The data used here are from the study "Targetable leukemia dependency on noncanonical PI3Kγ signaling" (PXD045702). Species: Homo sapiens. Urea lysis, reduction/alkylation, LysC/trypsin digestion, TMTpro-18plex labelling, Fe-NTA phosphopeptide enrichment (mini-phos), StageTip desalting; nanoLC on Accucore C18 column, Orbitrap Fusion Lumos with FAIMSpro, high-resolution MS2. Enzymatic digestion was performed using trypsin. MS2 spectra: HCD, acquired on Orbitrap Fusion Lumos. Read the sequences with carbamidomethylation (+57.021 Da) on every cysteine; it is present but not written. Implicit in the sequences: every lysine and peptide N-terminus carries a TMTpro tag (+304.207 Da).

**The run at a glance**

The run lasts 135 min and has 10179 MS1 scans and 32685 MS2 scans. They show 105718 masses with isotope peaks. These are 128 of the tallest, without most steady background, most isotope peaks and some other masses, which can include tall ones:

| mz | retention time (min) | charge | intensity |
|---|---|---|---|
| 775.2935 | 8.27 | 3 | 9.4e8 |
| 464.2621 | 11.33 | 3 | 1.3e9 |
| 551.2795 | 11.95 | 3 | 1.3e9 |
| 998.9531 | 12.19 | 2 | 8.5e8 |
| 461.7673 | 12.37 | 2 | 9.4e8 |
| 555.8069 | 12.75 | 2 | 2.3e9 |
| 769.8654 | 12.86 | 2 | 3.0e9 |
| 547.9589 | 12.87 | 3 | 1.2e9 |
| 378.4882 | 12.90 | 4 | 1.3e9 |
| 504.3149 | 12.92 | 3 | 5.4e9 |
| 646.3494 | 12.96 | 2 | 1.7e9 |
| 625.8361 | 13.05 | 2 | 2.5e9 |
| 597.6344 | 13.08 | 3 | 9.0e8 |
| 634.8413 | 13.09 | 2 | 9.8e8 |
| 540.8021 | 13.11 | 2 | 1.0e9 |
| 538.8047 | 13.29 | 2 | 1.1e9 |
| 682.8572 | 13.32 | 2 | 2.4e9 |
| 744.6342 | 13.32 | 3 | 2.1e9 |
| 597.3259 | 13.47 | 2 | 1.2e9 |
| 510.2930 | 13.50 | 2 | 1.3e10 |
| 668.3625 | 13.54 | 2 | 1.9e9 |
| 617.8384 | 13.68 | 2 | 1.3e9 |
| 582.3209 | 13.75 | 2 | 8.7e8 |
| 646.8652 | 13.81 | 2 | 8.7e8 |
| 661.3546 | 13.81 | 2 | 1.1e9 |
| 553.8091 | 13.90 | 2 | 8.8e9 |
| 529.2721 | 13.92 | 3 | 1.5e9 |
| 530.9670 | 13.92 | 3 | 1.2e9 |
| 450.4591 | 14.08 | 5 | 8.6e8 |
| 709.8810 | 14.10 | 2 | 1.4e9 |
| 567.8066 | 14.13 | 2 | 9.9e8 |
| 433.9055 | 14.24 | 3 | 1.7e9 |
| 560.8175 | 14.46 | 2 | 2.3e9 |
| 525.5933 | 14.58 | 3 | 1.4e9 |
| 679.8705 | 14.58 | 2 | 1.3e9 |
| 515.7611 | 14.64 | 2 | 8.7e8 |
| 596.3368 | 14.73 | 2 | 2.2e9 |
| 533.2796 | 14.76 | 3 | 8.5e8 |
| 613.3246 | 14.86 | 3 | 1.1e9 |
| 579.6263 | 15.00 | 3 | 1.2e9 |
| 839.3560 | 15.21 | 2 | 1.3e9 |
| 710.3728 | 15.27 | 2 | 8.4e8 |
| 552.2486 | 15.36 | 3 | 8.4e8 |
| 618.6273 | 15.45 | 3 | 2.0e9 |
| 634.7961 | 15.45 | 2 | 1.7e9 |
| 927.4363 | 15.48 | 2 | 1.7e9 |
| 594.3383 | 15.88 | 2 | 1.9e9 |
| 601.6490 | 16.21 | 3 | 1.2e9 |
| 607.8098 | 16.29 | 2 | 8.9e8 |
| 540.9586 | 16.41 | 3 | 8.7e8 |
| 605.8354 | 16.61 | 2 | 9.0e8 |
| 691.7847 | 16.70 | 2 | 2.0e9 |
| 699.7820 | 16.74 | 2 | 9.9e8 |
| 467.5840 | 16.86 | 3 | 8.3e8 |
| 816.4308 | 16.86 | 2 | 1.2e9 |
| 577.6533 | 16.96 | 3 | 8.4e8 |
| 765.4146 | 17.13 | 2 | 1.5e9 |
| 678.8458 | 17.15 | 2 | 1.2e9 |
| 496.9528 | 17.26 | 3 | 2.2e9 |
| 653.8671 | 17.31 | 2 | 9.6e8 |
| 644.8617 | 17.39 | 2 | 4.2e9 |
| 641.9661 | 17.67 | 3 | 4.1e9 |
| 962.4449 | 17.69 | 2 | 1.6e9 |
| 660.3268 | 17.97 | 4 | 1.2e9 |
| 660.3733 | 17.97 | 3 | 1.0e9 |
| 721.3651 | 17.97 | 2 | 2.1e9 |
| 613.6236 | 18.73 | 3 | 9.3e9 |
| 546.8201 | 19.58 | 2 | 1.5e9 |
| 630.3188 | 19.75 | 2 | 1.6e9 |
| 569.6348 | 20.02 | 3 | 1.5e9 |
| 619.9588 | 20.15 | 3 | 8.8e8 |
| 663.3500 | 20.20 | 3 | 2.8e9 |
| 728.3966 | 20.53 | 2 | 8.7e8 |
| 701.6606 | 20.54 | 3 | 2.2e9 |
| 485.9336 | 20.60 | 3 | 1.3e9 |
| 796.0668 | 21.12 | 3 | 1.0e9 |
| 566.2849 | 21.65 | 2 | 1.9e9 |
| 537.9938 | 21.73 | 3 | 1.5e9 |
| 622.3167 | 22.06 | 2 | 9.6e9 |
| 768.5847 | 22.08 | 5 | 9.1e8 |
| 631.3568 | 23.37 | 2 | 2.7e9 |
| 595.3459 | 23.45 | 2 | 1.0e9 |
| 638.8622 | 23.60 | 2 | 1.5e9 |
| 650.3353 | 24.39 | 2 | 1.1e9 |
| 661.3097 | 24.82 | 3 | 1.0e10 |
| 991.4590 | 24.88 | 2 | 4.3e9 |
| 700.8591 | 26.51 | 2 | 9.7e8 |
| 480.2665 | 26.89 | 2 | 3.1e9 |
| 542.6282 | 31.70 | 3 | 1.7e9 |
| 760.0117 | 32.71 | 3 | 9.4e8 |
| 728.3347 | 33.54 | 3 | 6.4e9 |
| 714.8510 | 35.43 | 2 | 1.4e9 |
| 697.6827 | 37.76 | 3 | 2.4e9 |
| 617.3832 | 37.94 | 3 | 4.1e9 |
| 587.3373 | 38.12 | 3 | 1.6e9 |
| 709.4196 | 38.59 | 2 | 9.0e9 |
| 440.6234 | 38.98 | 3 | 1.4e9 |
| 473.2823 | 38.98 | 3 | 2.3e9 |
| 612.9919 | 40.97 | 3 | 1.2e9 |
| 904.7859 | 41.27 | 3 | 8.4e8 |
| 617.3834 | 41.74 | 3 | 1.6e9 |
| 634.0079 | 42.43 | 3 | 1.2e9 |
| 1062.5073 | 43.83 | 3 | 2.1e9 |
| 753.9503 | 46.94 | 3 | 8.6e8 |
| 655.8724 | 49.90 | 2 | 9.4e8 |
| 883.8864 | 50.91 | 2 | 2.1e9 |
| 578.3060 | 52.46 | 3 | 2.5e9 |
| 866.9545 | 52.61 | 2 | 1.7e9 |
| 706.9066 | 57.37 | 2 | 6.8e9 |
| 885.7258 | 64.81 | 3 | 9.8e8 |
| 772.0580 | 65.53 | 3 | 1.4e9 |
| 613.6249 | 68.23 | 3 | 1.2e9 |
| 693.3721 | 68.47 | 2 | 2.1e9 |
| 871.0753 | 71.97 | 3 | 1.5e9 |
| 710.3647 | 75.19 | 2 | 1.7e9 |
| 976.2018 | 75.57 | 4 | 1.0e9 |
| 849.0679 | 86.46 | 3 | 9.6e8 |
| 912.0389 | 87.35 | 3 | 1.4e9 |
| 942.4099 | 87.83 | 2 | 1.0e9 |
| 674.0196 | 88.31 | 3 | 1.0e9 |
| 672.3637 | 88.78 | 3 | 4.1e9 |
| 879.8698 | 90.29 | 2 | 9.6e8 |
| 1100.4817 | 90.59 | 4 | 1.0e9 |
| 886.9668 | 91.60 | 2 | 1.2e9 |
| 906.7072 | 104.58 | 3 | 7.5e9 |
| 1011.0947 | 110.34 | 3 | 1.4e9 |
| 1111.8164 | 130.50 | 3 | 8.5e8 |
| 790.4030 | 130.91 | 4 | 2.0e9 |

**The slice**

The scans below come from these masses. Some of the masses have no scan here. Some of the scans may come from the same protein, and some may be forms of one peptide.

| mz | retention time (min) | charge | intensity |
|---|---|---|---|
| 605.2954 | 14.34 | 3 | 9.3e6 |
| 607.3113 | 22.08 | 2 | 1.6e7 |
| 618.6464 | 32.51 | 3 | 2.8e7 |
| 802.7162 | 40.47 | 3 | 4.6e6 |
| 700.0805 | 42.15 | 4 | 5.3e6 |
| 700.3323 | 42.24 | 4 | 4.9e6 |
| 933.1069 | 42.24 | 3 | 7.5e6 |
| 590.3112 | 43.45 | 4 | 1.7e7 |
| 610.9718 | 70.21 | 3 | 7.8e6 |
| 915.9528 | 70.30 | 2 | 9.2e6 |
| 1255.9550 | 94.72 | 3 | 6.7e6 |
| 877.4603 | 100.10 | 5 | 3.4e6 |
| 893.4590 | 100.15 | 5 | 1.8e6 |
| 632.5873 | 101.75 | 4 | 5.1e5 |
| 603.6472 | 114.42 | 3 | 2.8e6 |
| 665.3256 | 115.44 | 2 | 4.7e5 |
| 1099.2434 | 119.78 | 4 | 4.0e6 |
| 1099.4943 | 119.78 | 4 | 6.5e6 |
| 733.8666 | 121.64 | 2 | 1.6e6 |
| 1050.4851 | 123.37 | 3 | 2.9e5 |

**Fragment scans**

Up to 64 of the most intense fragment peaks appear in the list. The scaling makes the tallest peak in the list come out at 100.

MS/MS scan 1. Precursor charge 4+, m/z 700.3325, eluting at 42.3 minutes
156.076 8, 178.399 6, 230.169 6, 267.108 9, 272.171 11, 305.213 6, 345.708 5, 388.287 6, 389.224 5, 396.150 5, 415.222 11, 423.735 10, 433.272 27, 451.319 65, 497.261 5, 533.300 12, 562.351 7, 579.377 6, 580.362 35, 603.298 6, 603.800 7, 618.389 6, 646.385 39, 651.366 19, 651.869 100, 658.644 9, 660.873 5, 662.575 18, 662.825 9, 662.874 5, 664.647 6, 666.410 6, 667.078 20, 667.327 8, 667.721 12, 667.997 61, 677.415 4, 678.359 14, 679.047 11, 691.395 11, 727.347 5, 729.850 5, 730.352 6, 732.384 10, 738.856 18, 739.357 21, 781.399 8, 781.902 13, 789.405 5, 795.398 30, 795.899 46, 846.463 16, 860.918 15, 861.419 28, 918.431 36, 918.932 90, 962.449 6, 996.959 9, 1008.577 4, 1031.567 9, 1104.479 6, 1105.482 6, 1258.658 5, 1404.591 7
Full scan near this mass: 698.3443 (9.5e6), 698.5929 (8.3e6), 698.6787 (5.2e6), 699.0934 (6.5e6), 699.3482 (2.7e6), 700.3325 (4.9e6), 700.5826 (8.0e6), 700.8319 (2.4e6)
Peak assignments:
y1 +K 451.319
y2 +E 580.362
y5 +SS(ph)Q 962.449
b1 +Q 433.272
b4 +PSD 732.384
b5 +G 789.405
b8++ +MER 603.298
b11++ +PSS 738.856
b12++ +L 795.398
b13++ +M 860.918
b14++ +D 918.431
y2-H2O 562.351
y3-NH3 691.395
y3-H2O++ 345.708
y4-H3PO4++ 389.224
b11-H2O++ 729.850
cleaved tag 305.213
b8++ 13C 603.800
b11-H2O++ 13C 730.352
b11++ 13C 739.357
b12++ 13C 795.899
b13++ 13C 861.419
b14++ 13C 918.932
Peptide: QPSDGMERPSSLMDSS(ph)QEK via the M+1 peak (0.85); or QPSDGMERPSSLMDS(ph)SQEK via the M+1 peak (0.15)
From: Regulation of nuclear pre-mRNA domain-containing protein 2 (RPRD2, Q5VT52)

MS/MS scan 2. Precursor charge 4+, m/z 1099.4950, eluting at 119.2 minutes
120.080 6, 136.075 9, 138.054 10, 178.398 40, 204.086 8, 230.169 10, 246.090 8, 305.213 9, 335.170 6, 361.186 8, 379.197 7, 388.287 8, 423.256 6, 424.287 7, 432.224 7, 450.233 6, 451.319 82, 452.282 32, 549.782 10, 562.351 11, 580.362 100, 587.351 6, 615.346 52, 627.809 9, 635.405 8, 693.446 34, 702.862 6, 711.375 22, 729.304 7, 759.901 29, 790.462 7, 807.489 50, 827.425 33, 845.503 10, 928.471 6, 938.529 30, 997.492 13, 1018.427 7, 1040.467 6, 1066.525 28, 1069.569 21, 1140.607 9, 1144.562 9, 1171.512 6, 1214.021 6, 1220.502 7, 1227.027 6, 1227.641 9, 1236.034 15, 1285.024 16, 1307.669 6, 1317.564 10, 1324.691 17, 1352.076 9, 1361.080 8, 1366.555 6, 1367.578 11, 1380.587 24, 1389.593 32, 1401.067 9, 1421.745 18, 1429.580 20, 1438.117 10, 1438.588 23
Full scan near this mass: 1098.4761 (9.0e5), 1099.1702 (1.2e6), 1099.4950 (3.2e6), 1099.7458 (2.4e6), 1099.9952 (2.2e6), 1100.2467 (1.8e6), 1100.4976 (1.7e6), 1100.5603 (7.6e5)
Peak assignments:
y1 +K 451.319
y2 +E 580.362
y3 +L 693.446
y4 +N 807.489
y5 +M 938.529
y6 +M 1069.569
y7 +A 1140.607
y8 +S 1227.641
y9 +P 1324.691
y10 +P 1421.745
y10++ 711.375
y11++ +P 759.901
b1 +F 452.282
b2 +Y 615.346
b4 +PD 827.425
b5 +T 928.471
b16++ 1220.502
b17++ +E 1285.024
b18++ +Y 1366.555
b20++ +SG 1438.588
y2-H2O 562.351
y4-NH3 790.462
y9-NH3 1307.669
y10-NH3++ 702.862
b6-H3PO4 997.492
b7-H3PO4 1144.562
b14-H3PO4++ 1040.467
b16-H3PO4++ 1171.512
b17-H3PO4++ 1236.034
b18-H3PO4++ 1317.564
b19-H3PO4++ 1361.080
b19-H2O++ 1401.067
b20-H3PO4++ 1389.593
b20-H2O++ 1429.580
b21-H3PO4++ 1438.117
a1 424.287
a2 587.351
int. MN 246.090
int. PPPS 379.197
int. PPPSA 450.233
immonium F 120.080
immonium Y 136.075
cleaved tag 305.213
Peptide: FYPDTS(ph)FQEDEDYRDFEYSGPPPSAMMNLEK via the M+1 peak (0.95)
From: Regulation of nuclear pre-mRNA domain-containing protein 2 (RPRD2, Q5VT52)

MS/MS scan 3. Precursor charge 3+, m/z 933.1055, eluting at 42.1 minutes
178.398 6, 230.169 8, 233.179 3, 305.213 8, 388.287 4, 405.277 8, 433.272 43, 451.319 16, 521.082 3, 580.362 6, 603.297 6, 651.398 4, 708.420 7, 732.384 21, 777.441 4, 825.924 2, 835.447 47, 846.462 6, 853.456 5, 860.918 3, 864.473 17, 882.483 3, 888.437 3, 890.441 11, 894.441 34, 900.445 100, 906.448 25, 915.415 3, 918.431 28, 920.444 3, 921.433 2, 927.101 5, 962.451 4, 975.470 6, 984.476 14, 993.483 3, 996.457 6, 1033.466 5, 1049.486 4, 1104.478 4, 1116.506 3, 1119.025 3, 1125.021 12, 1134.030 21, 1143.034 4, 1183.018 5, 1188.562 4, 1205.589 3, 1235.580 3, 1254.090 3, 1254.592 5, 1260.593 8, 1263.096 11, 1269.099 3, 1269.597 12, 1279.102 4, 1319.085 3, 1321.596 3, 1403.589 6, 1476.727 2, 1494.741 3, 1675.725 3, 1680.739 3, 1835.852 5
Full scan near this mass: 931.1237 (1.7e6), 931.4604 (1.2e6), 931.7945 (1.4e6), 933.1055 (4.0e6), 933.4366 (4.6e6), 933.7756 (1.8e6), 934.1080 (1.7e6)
Peak assignments:
y1 +K 451.319
y2 +E 580.362
y3 +Q 708.420
y5 +SS(ph) 962.451
y8 +LMD 1321.596
y15++ 1033.466
y18++ +PSD 1183.018
b1 +Q 433.272
b4 +PSD 732.384
b6 +GM 920.444
b7 +E 1049.486
b8 +R 1205.589
b8++ 603.297
b13++ 860.918
b14 +D 1835.852
b14++ 918.431
y4-H3PO4 777.441
y5-H3PO4 864.473
y11-H3PO4 1494.741
y12-H3PO4++ 825.924
y13-H3PO4++ 890.441
y15-H3PO4++ 984.476
y18-H3PO4++ 1134.030
b8-NH3 1188.562
b16-H3PO4++ 996.457
a1 405.277
precursor-H3PO4+++ 900.445
precursor-H2O+++ 927.101
cleaved tag 305.213
Peptide: QPSDGMERPSSLMDSS(ph)QEK (0.90); or QPSDGMERPSSLMDS(ph)SQEK (0.10)
From: Regulation of nuclear pre-mRNA domain-containing protein 2 (RPRD2, Q5VT52)

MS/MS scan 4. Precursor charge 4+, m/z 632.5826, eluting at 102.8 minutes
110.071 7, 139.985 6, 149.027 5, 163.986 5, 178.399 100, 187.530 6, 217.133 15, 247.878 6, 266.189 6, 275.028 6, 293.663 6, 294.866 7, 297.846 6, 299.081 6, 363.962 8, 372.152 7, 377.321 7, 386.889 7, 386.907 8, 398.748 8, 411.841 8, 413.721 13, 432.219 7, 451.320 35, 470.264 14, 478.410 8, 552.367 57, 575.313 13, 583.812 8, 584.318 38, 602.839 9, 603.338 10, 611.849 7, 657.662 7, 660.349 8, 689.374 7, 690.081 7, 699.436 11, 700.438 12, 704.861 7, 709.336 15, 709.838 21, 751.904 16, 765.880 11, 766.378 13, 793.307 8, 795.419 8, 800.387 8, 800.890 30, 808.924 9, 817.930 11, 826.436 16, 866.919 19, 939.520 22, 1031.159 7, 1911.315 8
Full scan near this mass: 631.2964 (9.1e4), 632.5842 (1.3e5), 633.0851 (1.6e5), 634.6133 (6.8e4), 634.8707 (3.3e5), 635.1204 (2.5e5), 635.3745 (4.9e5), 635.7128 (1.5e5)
Peak assignments:
y1 +K 451.320
y2 +T 552.367
y3 +F 699.436
y4++ +P 398.748
b4 689.374
b5 +H 826.436
b5++ 413.721
b6 +L 939.520
b6++ 470.264
b10++ 709.336
b11++ +L 765.880
b9-H3PO4++ 602.839
b10-H3PO4++ 660.349
b12-H2O++ 800.387
immonium H 110.071
b9-H3PO4++ 13C 603.338
b10++ 13C 709.838
b11++ 13C 766.378
Peptide: DAPTHLPS(ph)VDLSNPFTK (0.99)
From: Regulation of nuclear pre-mRNA domain-containing protein 2 (RPRD2, Q5VT52)

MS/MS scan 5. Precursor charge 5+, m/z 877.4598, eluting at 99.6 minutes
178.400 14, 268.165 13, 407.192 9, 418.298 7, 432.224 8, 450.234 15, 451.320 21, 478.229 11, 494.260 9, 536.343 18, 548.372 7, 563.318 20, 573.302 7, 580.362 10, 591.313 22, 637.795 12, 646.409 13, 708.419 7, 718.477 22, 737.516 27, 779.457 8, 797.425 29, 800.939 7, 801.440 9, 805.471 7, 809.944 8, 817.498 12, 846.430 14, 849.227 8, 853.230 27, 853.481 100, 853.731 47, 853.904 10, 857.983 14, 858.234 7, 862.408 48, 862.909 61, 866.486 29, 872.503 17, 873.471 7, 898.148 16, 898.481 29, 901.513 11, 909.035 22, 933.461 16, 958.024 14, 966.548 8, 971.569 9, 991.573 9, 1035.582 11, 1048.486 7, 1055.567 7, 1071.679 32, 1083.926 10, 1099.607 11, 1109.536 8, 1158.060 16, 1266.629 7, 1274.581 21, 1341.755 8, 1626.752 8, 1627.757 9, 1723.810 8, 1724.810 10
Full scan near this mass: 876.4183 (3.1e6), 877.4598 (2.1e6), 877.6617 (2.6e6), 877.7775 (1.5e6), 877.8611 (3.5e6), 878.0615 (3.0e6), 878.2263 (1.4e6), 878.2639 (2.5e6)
Peak assignments:
y8 846.430
y9 +S 933.461
y10 +D 1048.486
y12 +PE 1274.581
y12++ 637.795
y16 1626.752
y17 +P 1723.810
y17++ 862.408
b1 +K 737.516
b10++ 809.944
b11++ +L 866.486
b15++ 1035.582
b5-H3PO4 1071.679
b5-H3PO4++ 536.343
b10-H2O++ 800.939
b11-H3PO4++ 817.498
int. PLG 268.165
int. PPPD 407.192
int. PPPSA 450.234
int. PPPDA 478.229
int. PPDAL 494.260
int. PPPSAL 563.318
int. PPPDAL 591.313
b10-H2O++ 13C 801.440
y17++ 13C 862.909
y16 13C 1627.757
y17 13C 1724.810
Peptide: KPPGT(ph)PPPSALPLGAPPPDALPPGPTPEDSPSLETGSR (0.90)
From: Golgi reassembly-stacking protein 1 (GORASP1, Q9BQQ3)

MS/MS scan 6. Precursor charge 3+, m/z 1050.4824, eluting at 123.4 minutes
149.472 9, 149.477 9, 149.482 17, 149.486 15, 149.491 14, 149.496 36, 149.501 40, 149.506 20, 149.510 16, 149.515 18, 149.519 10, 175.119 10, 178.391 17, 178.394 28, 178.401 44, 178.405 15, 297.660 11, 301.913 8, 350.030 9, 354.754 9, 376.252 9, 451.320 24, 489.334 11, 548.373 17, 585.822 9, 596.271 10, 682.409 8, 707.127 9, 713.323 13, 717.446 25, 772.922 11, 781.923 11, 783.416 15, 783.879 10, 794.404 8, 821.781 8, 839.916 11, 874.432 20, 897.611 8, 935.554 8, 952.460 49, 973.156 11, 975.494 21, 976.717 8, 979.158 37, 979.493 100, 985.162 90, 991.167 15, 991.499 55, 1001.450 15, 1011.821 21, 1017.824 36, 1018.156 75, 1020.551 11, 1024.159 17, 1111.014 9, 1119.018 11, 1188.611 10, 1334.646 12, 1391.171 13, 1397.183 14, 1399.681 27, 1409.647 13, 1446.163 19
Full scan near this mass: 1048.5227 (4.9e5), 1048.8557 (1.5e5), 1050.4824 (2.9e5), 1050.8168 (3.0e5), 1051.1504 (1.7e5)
Peak assignments:
y1 +R 175.119
y7 783.416
b1 +A 376.252
b2 +L 489.334
b4 +LD 717.446
b7 +SSE 1020.551
b10 +NCD 1409.647
b12++ +RL 839.916
b13-H3PO4++ 874.432
b15-H3PO4++ 1001.450
precursor-H3PO4+++ 1017.824
precursor-H3PO4+++ 13C 1018.156
Peptide: ALLDSSENCDRLS(ph)SS(ph)PGLFGAFSVR (0.45); or ALLDS(ph)SENCDRLSSS(ph)PGLFGAFSVR (0.15); or ALLDSS(ph)ENCDRLSSS(ph)PGLFGAFSVR (0.10); or ALLDSSENCDRLS(ph)S(ph)SPGLFGAFSVR (0.05)
From: Regulation of nuclear pre-mRNA domain-containing protein 2 (RPRD2, Q5VT52), if the peptide is right

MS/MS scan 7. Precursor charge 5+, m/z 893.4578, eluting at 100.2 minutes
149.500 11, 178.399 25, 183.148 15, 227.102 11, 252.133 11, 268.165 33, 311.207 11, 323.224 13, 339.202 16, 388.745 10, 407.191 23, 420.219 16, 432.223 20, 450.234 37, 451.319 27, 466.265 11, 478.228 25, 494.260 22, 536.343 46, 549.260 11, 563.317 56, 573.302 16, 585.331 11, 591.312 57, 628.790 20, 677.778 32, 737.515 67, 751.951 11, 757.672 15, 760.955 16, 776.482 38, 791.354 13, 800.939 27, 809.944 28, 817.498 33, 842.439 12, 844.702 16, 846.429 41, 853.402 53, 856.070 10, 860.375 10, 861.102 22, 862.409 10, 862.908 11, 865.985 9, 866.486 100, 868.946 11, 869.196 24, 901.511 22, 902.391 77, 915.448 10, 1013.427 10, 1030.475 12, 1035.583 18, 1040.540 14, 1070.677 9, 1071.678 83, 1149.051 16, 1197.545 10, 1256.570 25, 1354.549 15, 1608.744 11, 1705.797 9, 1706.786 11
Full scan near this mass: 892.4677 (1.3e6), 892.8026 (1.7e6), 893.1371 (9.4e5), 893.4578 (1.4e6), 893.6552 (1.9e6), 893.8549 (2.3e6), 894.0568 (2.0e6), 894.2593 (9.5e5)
Compared with scan 5, this peptide measures about 79.99 Da heavier. Shared peaks include that scan's b1, b10++, b11++, b15++ and y8. Moved by the same mass, divided by the ion's charge: that scan's y12 to 1354.549, y12++ to 677.778, y17++ to 902.391.
Peak assignments:
y4 420.219
y5 +E 549.260
y8 +PSL 846.429
y9 +S(ph) 1013.427
y12 +PED 1354.549
y12++ 677.778
y17++ 902.391
y23++ 1197.545
b1 +K 737.515
b5++ 585.331
b10++ 809.944
b11++ +L 866.486
b15++ 1035.583
y9-H3PO4 915.448
y10-H3PO4 1030.475
y12-H3PO4 1256.570
y12-H3PO4++ 628.790
y16-H3PO4 1608.744
y17-H3PO4 1705.797
y17-H3PO4++ 853.402
b5-H3PO4 1071.678
b5-H3PO4++ 536.343
b10-H3PO4++ 760.955
b10-H2O++ 800.939
b11-H3PO4++ 817.498
int. PE 227.102
int. PPG 252.133
int. PLG 268.165
int. PLGA 339.202
int. PPPD 407.191
int. PPPSA 450.234
int. PPSAL 466.265
int. PPPDA 478.228
int. PPDAL 494.260
int. PPPSAL 563.317
int. PPPDAL 591.312
y17-H3PO4 13C 1706.786
Peptide: KPPGT(ph)PPPSALPLGAPPPDALPPGPTPEDS(ph)PSLETGSR (0.90)
From: Golgi reassembly-stacking protein 1 (GORASP1, Q9BQQ3)

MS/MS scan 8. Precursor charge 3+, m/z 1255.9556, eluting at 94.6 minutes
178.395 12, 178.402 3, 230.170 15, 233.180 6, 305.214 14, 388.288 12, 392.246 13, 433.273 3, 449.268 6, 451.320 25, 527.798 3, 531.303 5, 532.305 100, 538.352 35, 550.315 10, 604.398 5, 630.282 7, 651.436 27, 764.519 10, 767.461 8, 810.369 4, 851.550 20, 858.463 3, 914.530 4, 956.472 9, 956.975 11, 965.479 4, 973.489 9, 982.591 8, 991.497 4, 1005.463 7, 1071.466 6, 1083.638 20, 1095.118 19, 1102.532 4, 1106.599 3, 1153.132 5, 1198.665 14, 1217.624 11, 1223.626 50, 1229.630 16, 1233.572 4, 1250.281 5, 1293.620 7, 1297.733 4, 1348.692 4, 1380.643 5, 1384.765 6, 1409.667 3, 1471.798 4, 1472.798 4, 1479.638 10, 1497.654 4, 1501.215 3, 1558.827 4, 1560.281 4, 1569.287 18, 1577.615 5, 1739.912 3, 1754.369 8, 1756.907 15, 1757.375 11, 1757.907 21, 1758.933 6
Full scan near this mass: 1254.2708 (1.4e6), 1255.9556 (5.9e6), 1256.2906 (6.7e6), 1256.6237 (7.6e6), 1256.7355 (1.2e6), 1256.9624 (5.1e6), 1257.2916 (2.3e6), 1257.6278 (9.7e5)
Peak assignments:
y1 +K 451.320
y2 +S 538.352
y3 +L 651.436
y4 +L 764.519
y5 +S 851.550
y6 +M 982.591
y7 +T 1083.638
y8 +D 1198.665
y9 +V 1297.733
y10 +S 1384.765
y11 +S 1471.798
y12 +S 1558.827
y15++ +KPT 1095.118
b1 +S 392.246
b2 +G 449.268
b3 +T(ph) 630.282
b7 1071.466
b11 1577.615
b12++ +K 1005.463
y14-NH3 1739.912
y23-NH3++ 1560.281
b3-H3PO4 532.305
b5-H2O 810.369
b6-H3PO4 858.463
b7-H3PO4 973.489
b8-H3PO4 1102.532
b9-H3PO4 1233.572
b11-H3PO4 1479.638
b12-H3PO4++ 956.472
precursor-NH3+++ 1250.281
cleaved tag 305.214
b12-H3PO4++ 13C 956.975
y11 13C 1472.798
Peptide: SGT(ph)PTQDEMMDKPTSSSVDTMSLLSK (0.95)
From: Regulation of nuclear pre-mRNA domain-containing protein 2 (RPRD2, Q5VT52)

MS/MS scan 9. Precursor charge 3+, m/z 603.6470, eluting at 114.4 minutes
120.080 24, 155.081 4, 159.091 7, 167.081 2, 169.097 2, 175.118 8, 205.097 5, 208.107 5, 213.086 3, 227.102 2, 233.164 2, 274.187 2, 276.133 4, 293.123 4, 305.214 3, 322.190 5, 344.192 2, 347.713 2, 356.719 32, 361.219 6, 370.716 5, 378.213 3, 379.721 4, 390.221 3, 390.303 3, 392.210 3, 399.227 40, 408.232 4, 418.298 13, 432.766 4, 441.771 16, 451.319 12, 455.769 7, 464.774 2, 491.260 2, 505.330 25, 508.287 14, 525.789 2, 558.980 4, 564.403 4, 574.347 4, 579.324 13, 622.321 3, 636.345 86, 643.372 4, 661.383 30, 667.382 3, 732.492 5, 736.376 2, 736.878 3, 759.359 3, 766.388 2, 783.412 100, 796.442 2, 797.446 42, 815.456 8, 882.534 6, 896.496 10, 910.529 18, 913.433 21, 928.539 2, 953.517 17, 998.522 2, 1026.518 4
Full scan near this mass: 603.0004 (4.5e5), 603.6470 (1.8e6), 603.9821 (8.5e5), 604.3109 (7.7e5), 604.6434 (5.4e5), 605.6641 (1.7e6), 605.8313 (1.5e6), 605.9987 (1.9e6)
Peak assignments:
y1 +R 175.118
y2 +V 274.187
y3 +S 361.219
y4 +F 508.287
y5 +A 579.324
y6 +G 636.345
y7 +F 783.412
y7++ 392.210
y8 +L 896.496
y9 +G 953.517
y10++ +P 525.789
b1 +L 418.298
b2 +S 505.330
b4 +SS(ph) 759.359
b6 +PG 913.433
b7 +L 1026.518
y3-NH3 344.192
y4-NH3 491.260
y7-NH3 766.388
b3-H2O 574.347
b4-H3PO4 661.383
b6-H3PO4 815.456
b7-H3PO4 928.539
a1 390.303
a7 998.522
int. PG 155.081
int. FG 205.097
int. FGA 276.133
immonium F 120.080
cleaved tag 305.214
Peptide: LSSS(ph)PGLFGAFSVR (0.60); or LSS(ph)SPGLFGAFSVR (0.35)
From: Regulation of nuclear pre-mRNA domain-containing protein 2 (RPRD2, Q5VT52)

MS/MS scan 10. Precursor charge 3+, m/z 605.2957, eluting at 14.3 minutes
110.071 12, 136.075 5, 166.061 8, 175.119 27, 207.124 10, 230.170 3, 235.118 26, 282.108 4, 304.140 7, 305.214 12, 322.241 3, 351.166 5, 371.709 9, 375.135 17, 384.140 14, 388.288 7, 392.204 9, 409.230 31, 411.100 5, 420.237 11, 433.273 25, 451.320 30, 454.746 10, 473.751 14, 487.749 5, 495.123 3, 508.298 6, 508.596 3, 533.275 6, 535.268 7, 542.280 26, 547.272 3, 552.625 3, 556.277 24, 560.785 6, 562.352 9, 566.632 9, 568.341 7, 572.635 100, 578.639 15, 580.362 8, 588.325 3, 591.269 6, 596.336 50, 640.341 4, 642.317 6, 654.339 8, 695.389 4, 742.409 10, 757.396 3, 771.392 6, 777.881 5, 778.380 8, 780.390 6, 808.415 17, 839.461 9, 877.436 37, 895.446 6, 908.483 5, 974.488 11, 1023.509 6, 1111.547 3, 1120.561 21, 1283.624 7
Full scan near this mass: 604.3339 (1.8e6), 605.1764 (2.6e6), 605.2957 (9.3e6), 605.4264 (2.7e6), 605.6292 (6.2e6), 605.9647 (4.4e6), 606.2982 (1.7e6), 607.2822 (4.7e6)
Peak assignments:
y1 +R 175.119
y3 +PH 409.230
y4 +V 508.298
y6 +HP 742.409
y6++ 371.709
y7 +P 839.461
y7++ 420.237
b1 +Q 433.273
b2 +Y 596.336
b4 +PD 808.415
y3-NH3 392.204
y5-NH3 588.325
y8-H3PO4 908.483
y8-H3PO4++ 454.746
y9-H3PO4 1023.509
y10-H3PO4 1120.561
y10-H3PO4++ 560.785
y11-H3PO4 1283.624
y11-H3PO4++ 642.317
b5-H3PO4 877.436
b6-H3PO4 974.488
b7-H3PO4 1111.547
b7-H3PO4++ 556.277
b9-H3PO4++ 654.339
b11-H3PO4++ 771.392
a2 568.341
precursor-H3PO4+++ 572.635
int. PH-CO 207.124
int. PH 235.118
immonium H 110.071
immonium Y 136.075
cleaved tag 305.214
Peptide: QYPDS(ph)PHPVPHR (0.99)
From: Regulation of nuclear pre-mRNA domain-containing protein 2 (RPRD2, Q5VT52)

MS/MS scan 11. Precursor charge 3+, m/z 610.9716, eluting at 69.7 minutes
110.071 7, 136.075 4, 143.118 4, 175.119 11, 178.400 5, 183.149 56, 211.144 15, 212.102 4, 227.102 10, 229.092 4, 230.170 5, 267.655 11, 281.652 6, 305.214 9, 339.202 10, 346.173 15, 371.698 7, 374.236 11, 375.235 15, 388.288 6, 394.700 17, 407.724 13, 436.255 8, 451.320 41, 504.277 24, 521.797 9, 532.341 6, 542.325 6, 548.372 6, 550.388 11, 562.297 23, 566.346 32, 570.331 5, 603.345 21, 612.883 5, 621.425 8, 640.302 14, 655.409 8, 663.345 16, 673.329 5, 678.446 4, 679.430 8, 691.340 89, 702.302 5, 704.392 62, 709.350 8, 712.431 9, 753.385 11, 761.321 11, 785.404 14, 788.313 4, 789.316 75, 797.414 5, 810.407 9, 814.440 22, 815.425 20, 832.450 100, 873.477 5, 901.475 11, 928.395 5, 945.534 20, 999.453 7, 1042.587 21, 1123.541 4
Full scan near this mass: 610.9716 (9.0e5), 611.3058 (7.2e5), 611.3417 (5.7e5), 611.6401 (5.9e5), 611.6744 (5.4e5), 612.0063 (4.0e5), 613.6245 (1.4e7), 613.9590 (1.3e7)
Peak assignments:
y1 +R 175.119
y3 +SI 375.235
y4 +E 504.277
y5 +V 603.345
y6 +T 704.392
y7 +Q 832.450
y8 +I 945.534
y9 +P 1042.587
y9++ 521.797
b1 +M 436.255
b4 +S(ph)GE 789.316
b6 +PI 999.453
y7-H2O 814.440
y7-NH3 815.425
y7-H2O++ 407.724
b3-H3PO4 562.297
b4-H3PO4 691.340
b6-H3PO4 901.475
a4 761.321
int. PI-CO 183.149
int. PI 211.144
int. EP 227.102
int. PIQ 339.202
cleaved tag 305.214
Peptide: MS(ph)GEPIQTVESIR (0.99)
From: Regulation of nuclear pre-mRNA domain-containing protein 2 (RPRD2, Q5VT52)

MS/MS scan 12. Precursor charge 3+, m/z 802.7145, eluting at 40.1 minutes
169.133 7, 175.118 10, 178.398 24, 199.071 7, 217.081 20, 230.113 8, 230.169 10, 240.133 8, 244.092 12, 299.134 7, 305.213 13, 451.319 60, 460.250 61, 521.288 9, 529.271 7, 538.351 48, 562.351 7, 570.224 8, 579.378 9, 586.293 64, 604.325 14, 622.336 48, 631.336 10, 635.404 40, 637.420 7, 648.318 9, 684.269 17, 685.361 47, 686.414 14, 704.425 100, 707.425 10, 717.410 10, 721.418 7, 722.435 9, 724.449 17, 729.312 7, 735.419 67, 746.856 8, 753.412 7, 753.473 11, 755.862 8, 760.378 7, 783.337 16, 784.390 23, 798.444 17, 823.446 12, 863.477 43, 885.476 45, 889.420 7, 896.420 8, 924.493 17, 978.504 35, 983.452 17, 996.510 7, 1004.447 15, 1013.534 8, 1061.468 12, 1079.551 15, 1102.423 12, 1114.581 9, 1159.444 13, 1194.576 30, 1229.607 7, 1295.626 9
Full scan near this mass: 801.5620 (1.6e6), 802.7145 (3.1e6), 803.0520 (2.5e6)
Peak assignments:
y1 +R 175.118
y4 +PST 460.250
y6 +GS(ph) 684.269
y7 +V 783.337
y8 +L 896.420
y9 +S 983.452
b2 +SE 521.288
b3 +T 622.336
b4 +I 735.419
b5 +Q 863.477
b6 +D 978.504
b7 +T 1079.551
b8 +D 1194.576
b9 +T 1295.626
y5-H3PO4 529.271
y6-H3PO4 586.293
y7-H3PO4 685.361
y8-H3PO4 798.444
y9-H3PO4 885.476
y10-H3PO4 1013.534
y11-H3PO4 1114.581
y12-H3PO4 1229.607
b3-H2O 604.325
b4-H2O 717.410
a4 707.425
int. DT-H2O 199.071
int. DT 217.081
int. TQ 230.113
int. QD 244.092
cleaved tag 305.213
Peptide: SETIQDTDTQSLVGS(ph)PSTR (0.98)
From: Isoform 2 of Rho guanine nucleotide exchange factor 12 (ARHGEF12, Q9NZN5-2) (or a close relative)

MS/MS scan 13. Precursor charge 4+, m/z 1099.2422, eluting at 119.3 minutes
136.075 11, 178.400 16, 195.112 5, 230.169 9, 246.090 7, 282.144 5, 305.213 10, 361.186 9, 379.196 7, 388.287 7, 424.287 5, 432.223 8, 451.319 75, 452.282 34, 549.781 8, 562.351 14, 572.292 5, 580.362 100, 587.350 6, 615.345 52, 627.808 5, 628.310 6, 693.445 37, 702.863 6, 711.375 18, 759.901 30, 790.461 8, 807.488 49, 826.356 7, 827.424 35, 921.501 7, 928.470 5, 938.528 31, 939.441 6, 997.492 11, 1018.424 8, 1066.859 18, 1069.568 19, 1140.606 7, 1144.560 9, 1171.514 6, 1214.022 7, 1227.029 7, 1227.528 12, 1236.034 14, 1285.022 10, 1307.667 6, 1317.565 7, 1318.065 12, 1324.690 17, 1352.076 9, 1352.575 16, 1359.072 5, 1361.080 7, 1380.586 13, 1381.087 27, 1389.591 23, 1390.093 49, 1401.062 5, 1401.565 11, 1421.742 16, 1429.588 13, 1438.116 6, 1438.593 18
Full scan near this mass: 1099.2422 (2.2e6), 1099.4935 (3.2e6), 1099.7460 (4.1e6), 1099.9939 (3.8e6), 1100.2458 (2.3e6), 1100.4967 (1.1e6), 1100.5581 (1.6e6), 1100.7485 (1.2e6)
Peak assignments:
y1 +K 451.319
y2 +E 580.362
y3 +L 693.445
y4 +N 807.488
y5 +M 938.528
y6 +M 1069.568
y7 +A 1140.606
y9 +PS 1324.690
y10 +P 1421.742
y10++ 711.375
y11++ +P 759.901
b1 +F 452.282
b2 +Y 615.345
b4 +PD 827.424
b5 +T 928.470
b17++ 1285.022
y2-H2O 562.351
y4-NH3 790.461
y5-NH3 921.501
y9-NH3 1307.667
y10-NH3++ 702.863
b6-H3PO4 997.492
b7-H3PO4 1144.560
b8-H2O 1352.575
b16-H3PO4++ 1171.514
b17-H3PO4++ 1236.034
b18-H3PO4++ 1317.565
b19-H3PO4++ 1361.080
b19-H2O++ 1401.062
b19-NH3++ 1401.565
b20-H3PO4++ 1389.591
b21-H3PO4++ 1438.116
a1 424.287
a2 587.350
int. PP 195.112
int. MN 246.090
int. PPS 282.144
int. PPPS 379.196
immonium Y 136.075
cleaved tag 305.213
b18-H3PO4++ 13C 1318.065
b20-H3PO4++ 13C 1390.093
Peptide: FYPDTS(ph)FQEDEDYRDFEYSGPPPSAMMNLEK (0.95)
From: Regulation of nuclear pre-mRNA domain-containing protein 2 (RPRD2, Q5VT52)

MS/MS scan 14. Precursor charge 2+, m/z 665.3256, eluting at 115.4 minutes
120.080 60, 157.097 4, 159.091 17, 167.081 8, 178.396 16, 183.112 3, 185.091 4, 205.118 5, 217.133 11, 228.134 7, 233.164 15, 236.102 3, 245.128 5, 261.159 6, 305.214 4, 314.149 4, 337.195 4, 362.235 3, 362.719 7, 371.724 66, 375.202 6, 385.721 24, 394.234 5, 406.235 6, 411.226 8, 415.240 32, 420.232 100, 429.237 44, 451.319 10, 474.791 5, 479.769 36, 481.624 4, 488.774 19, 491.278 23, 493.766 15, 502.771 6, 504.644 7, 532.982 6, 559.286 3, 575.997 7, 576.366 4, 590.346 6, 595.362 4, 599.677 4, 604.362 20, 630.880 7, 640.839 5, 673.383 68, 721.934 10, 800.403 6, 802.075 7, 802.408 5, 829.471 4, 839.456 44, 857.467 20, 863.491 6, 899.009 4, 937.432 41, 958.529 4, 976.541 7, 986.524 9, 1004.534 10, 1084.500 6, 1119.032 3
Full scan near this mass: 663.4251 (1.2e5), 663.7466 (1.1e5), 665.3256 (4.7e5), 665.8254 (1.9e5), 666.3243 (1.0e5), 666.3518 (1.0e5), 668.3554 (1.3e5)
Peak assignments: -
Peptide: unidentified

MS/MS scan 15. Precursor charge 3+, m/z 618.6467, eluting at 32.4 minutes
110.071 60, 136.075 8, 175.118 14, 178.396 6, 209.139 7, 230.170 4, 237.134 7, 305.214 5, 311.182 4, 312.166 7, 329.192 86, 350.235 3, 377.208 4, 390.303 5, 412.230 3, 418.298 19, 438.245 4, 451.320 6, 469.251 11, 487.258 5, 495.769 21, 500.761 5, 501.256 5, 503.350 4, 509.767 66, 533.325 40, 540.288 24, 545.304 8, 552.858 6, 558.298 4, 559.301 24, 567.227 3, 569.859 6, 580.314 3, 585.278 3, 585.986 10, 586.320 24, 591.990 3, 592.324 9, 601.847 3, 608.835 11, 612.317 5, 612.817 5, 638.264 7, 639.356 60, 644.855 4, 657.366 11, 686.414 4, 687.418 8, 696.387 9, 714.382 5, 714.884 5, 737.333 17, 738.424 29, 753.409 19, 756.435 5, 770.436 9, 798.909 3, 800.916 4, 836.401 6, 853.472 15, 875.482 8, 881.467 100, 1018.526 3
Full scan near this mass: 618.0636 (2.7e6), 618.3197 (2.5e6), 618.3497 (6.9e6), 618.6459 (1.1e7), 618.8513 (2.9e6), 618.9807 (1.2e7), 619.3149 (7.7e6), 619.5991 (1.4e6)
Peak assignments:
y1 +R 175.118
y3 +PG 329.192
y5 +GT(ph) 567.227
y6 +A 638.264
y7 +V 737.333
y8 +V 836.401
b1 +L 418.298
b2 +D 533.325
b3 +Y 696.387
b4 +G 753.409
b5 +Q 881.467
b6 +H 1018.526
b6++ 509.767
b7++ +V 559.301
b8++ +V 608.835
y3-H2O 311.182
y3-NH3 312.166
y4-H3PO4 412.230
y5-H3PO4 469.251
y6-H3PO4 540.288
y7-H3PO4 639.356
y8-H3PO4 738.424
y9-H3PO4 875.482
y9-H3PO4++ 438.245
y12-H3PO4++ 612.317
b6-H2O++ 500.761
b6-NH3++ 501.256
b11-H3PO4++ 714.382
a1 390.303
a5 853.472
precursor-H3PO4+++ 585.986
int. HV-CO 209.139
int. HV 237.134
immonium H 110.071
immonium Y 136.075
cleaved tag 305.214
y12-H3PO4++ 13C 612.817
b11-H3PO4++ 13C 714.884
Peptide: LDYGQHVVAGT(ph)PGR (0.99)
From: Eukaryotic initiation factor 4A-III (EIF4A3, P38919)

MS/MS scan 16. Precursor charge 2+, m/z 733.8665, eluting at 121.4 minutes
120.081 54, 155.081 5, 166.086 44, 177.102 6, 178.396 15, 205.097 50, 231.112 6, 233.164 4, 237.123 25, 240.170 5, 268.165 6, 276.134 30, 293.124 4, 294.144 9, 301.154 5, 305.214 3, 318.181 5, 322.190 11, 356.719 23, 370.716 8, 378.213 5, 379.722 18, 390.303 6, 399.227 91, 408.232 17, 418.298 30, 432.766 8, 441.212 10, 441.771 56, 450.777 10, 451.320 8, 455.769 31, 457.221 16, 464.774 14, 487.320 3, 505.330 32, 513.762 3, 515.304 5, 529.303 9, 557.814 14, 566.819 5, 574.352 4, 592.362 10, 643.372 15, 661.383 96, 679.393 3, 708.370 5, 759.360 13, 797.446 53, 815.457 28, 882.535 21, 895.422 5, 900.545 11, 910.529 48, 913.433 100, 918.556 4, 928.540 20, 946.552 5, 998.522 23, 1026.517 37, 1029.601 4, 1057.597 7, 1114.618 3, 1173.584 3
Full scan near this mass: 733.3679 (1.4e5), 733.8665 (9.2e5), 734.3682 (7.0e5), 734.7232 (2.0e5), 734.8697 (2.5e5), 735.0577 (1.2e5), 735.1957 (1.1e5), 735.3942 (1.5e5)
Peak assignments:
y1 +F 166.086
y2 +A 237.123
y3 +G 294.144
y4 +F 441.212
y7 +PGL 708.370
b1 +L 418.298
b2 +S 505.330
b3 +S 592.362
b4 +S(ph) 759.360
b6 +PG 913.433
b7 +L 1026.517
b8 +F 1173.584
y3-H2O 276.134
b2-H2O 487.320
b3-H2O 574.352
b4-H3PO4 661.383
b6-H3PO4 815.457
b6-H2O 895.422
b7-H3PO4 928.540
a1 390.303
a7 998.522
int. PG 155.081
int. FG-CO 177.102
int. FG 205.097
int. PGL 268.165
int. GLF 318.181
immonium F 120.081
cleaved tag 305.214
Peptide: LSSS(ph)PGLFGAF (0.98)
From: Regulation of nuclear pre-mRNA domain-containing protein 2 (RPRD2, Q5VT52)

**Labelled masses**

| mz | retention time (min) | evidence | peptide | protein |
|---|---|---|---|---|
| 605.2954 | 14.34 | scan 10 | QYPDS(ph)PHPVPHR | RPRD2 |
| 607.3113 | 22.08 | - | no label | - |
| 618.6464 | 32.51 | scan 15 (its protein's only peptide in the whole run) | LDYGQHVVAGT(ph)PGR | EIF4A3 (rests on one peptide) |
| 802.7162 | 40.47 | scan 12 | SETIQDTDTQSLVGS(ph)PSTR | ARHGEF12 (or a close relative) |
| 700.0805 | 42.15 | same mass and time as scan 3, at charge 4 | QPSDGMERPSSLMDSS(ph)QEK (site uncertain) | RPRD2 |
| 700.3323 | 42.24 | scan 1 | QPSDGMERPSSLMDSS(ph)QEK via the M+1 peak (site uncertain) | RPRD2 |
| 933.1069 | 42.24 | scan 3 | QPSDGMERPSSLMDSS(ph)QEK (site uncertain) | RPRD2 |
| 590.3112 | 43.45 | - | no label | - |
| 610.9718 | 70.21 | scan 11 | MS(ph)GEPIQTVESIR | RPRD2 |
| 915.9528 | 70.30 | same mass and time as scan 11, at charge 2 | MS(ph)GEPIQTVESIR | RPRD2 |
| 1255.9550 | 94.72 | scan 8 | SGT(ph)PTQDEMMDKPTSSSVDTMSLLSK | RPRD2 |
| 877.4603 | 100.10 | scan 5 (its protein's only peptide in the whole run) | KPPGT(ph)PPPSALPLGAPPPDALPPGPTPEDSPSLETGSR | GORASP1 (rests on one peptide) |
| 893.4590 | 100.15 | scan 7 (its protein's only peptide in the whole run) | KPPGT(ph)PPPSALPLGAPPPDALPPGPTPEDS(ph)PSLETGSR | GORASP1 (rests on one peptide) |
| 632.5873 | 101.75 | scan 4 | DAPTHLPS(ph)VDLSNPFTK | RPRD2 |
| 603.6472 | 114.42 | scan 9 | LSSS(ph)PGLFGAFSVR (site uncertain) | RPRD2 |
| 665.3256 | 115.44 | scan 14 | no label | - |
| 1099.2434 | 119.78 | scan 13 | FYPDTS(ph)FQEDEDYRDFEYSGPPPSAMMNLEK | RPRD2 |
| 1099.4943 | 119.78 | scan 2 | FYPDTS(ph)FQEDEDYRDFEYSGPPPSAMMNLEK via the M+1 peak | RPRD2 |
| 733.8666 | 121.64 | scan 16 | LSSS(ph)PGLFGAF | RPRD2 |
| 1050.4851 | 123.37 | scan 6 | ALLDSSENCDRLS(ph)SS(ph)PGLFGAFSVR (only a guess) | RPRD2, if the peptide is right |

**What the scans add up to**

- Scans 1, 2, 3, 4, 8, 9, 10, 11, 13 and 16: 8 peptides of Regulation of nuclear pre-mRNA domain-containing protein 2 (RPRD2, Q5VT52). These scans cover residues 730-755, 802-851, 906-919, 961-972, 1098-1110 and 1230-1246 of its 1461 residues. Scan 6 may belong here too.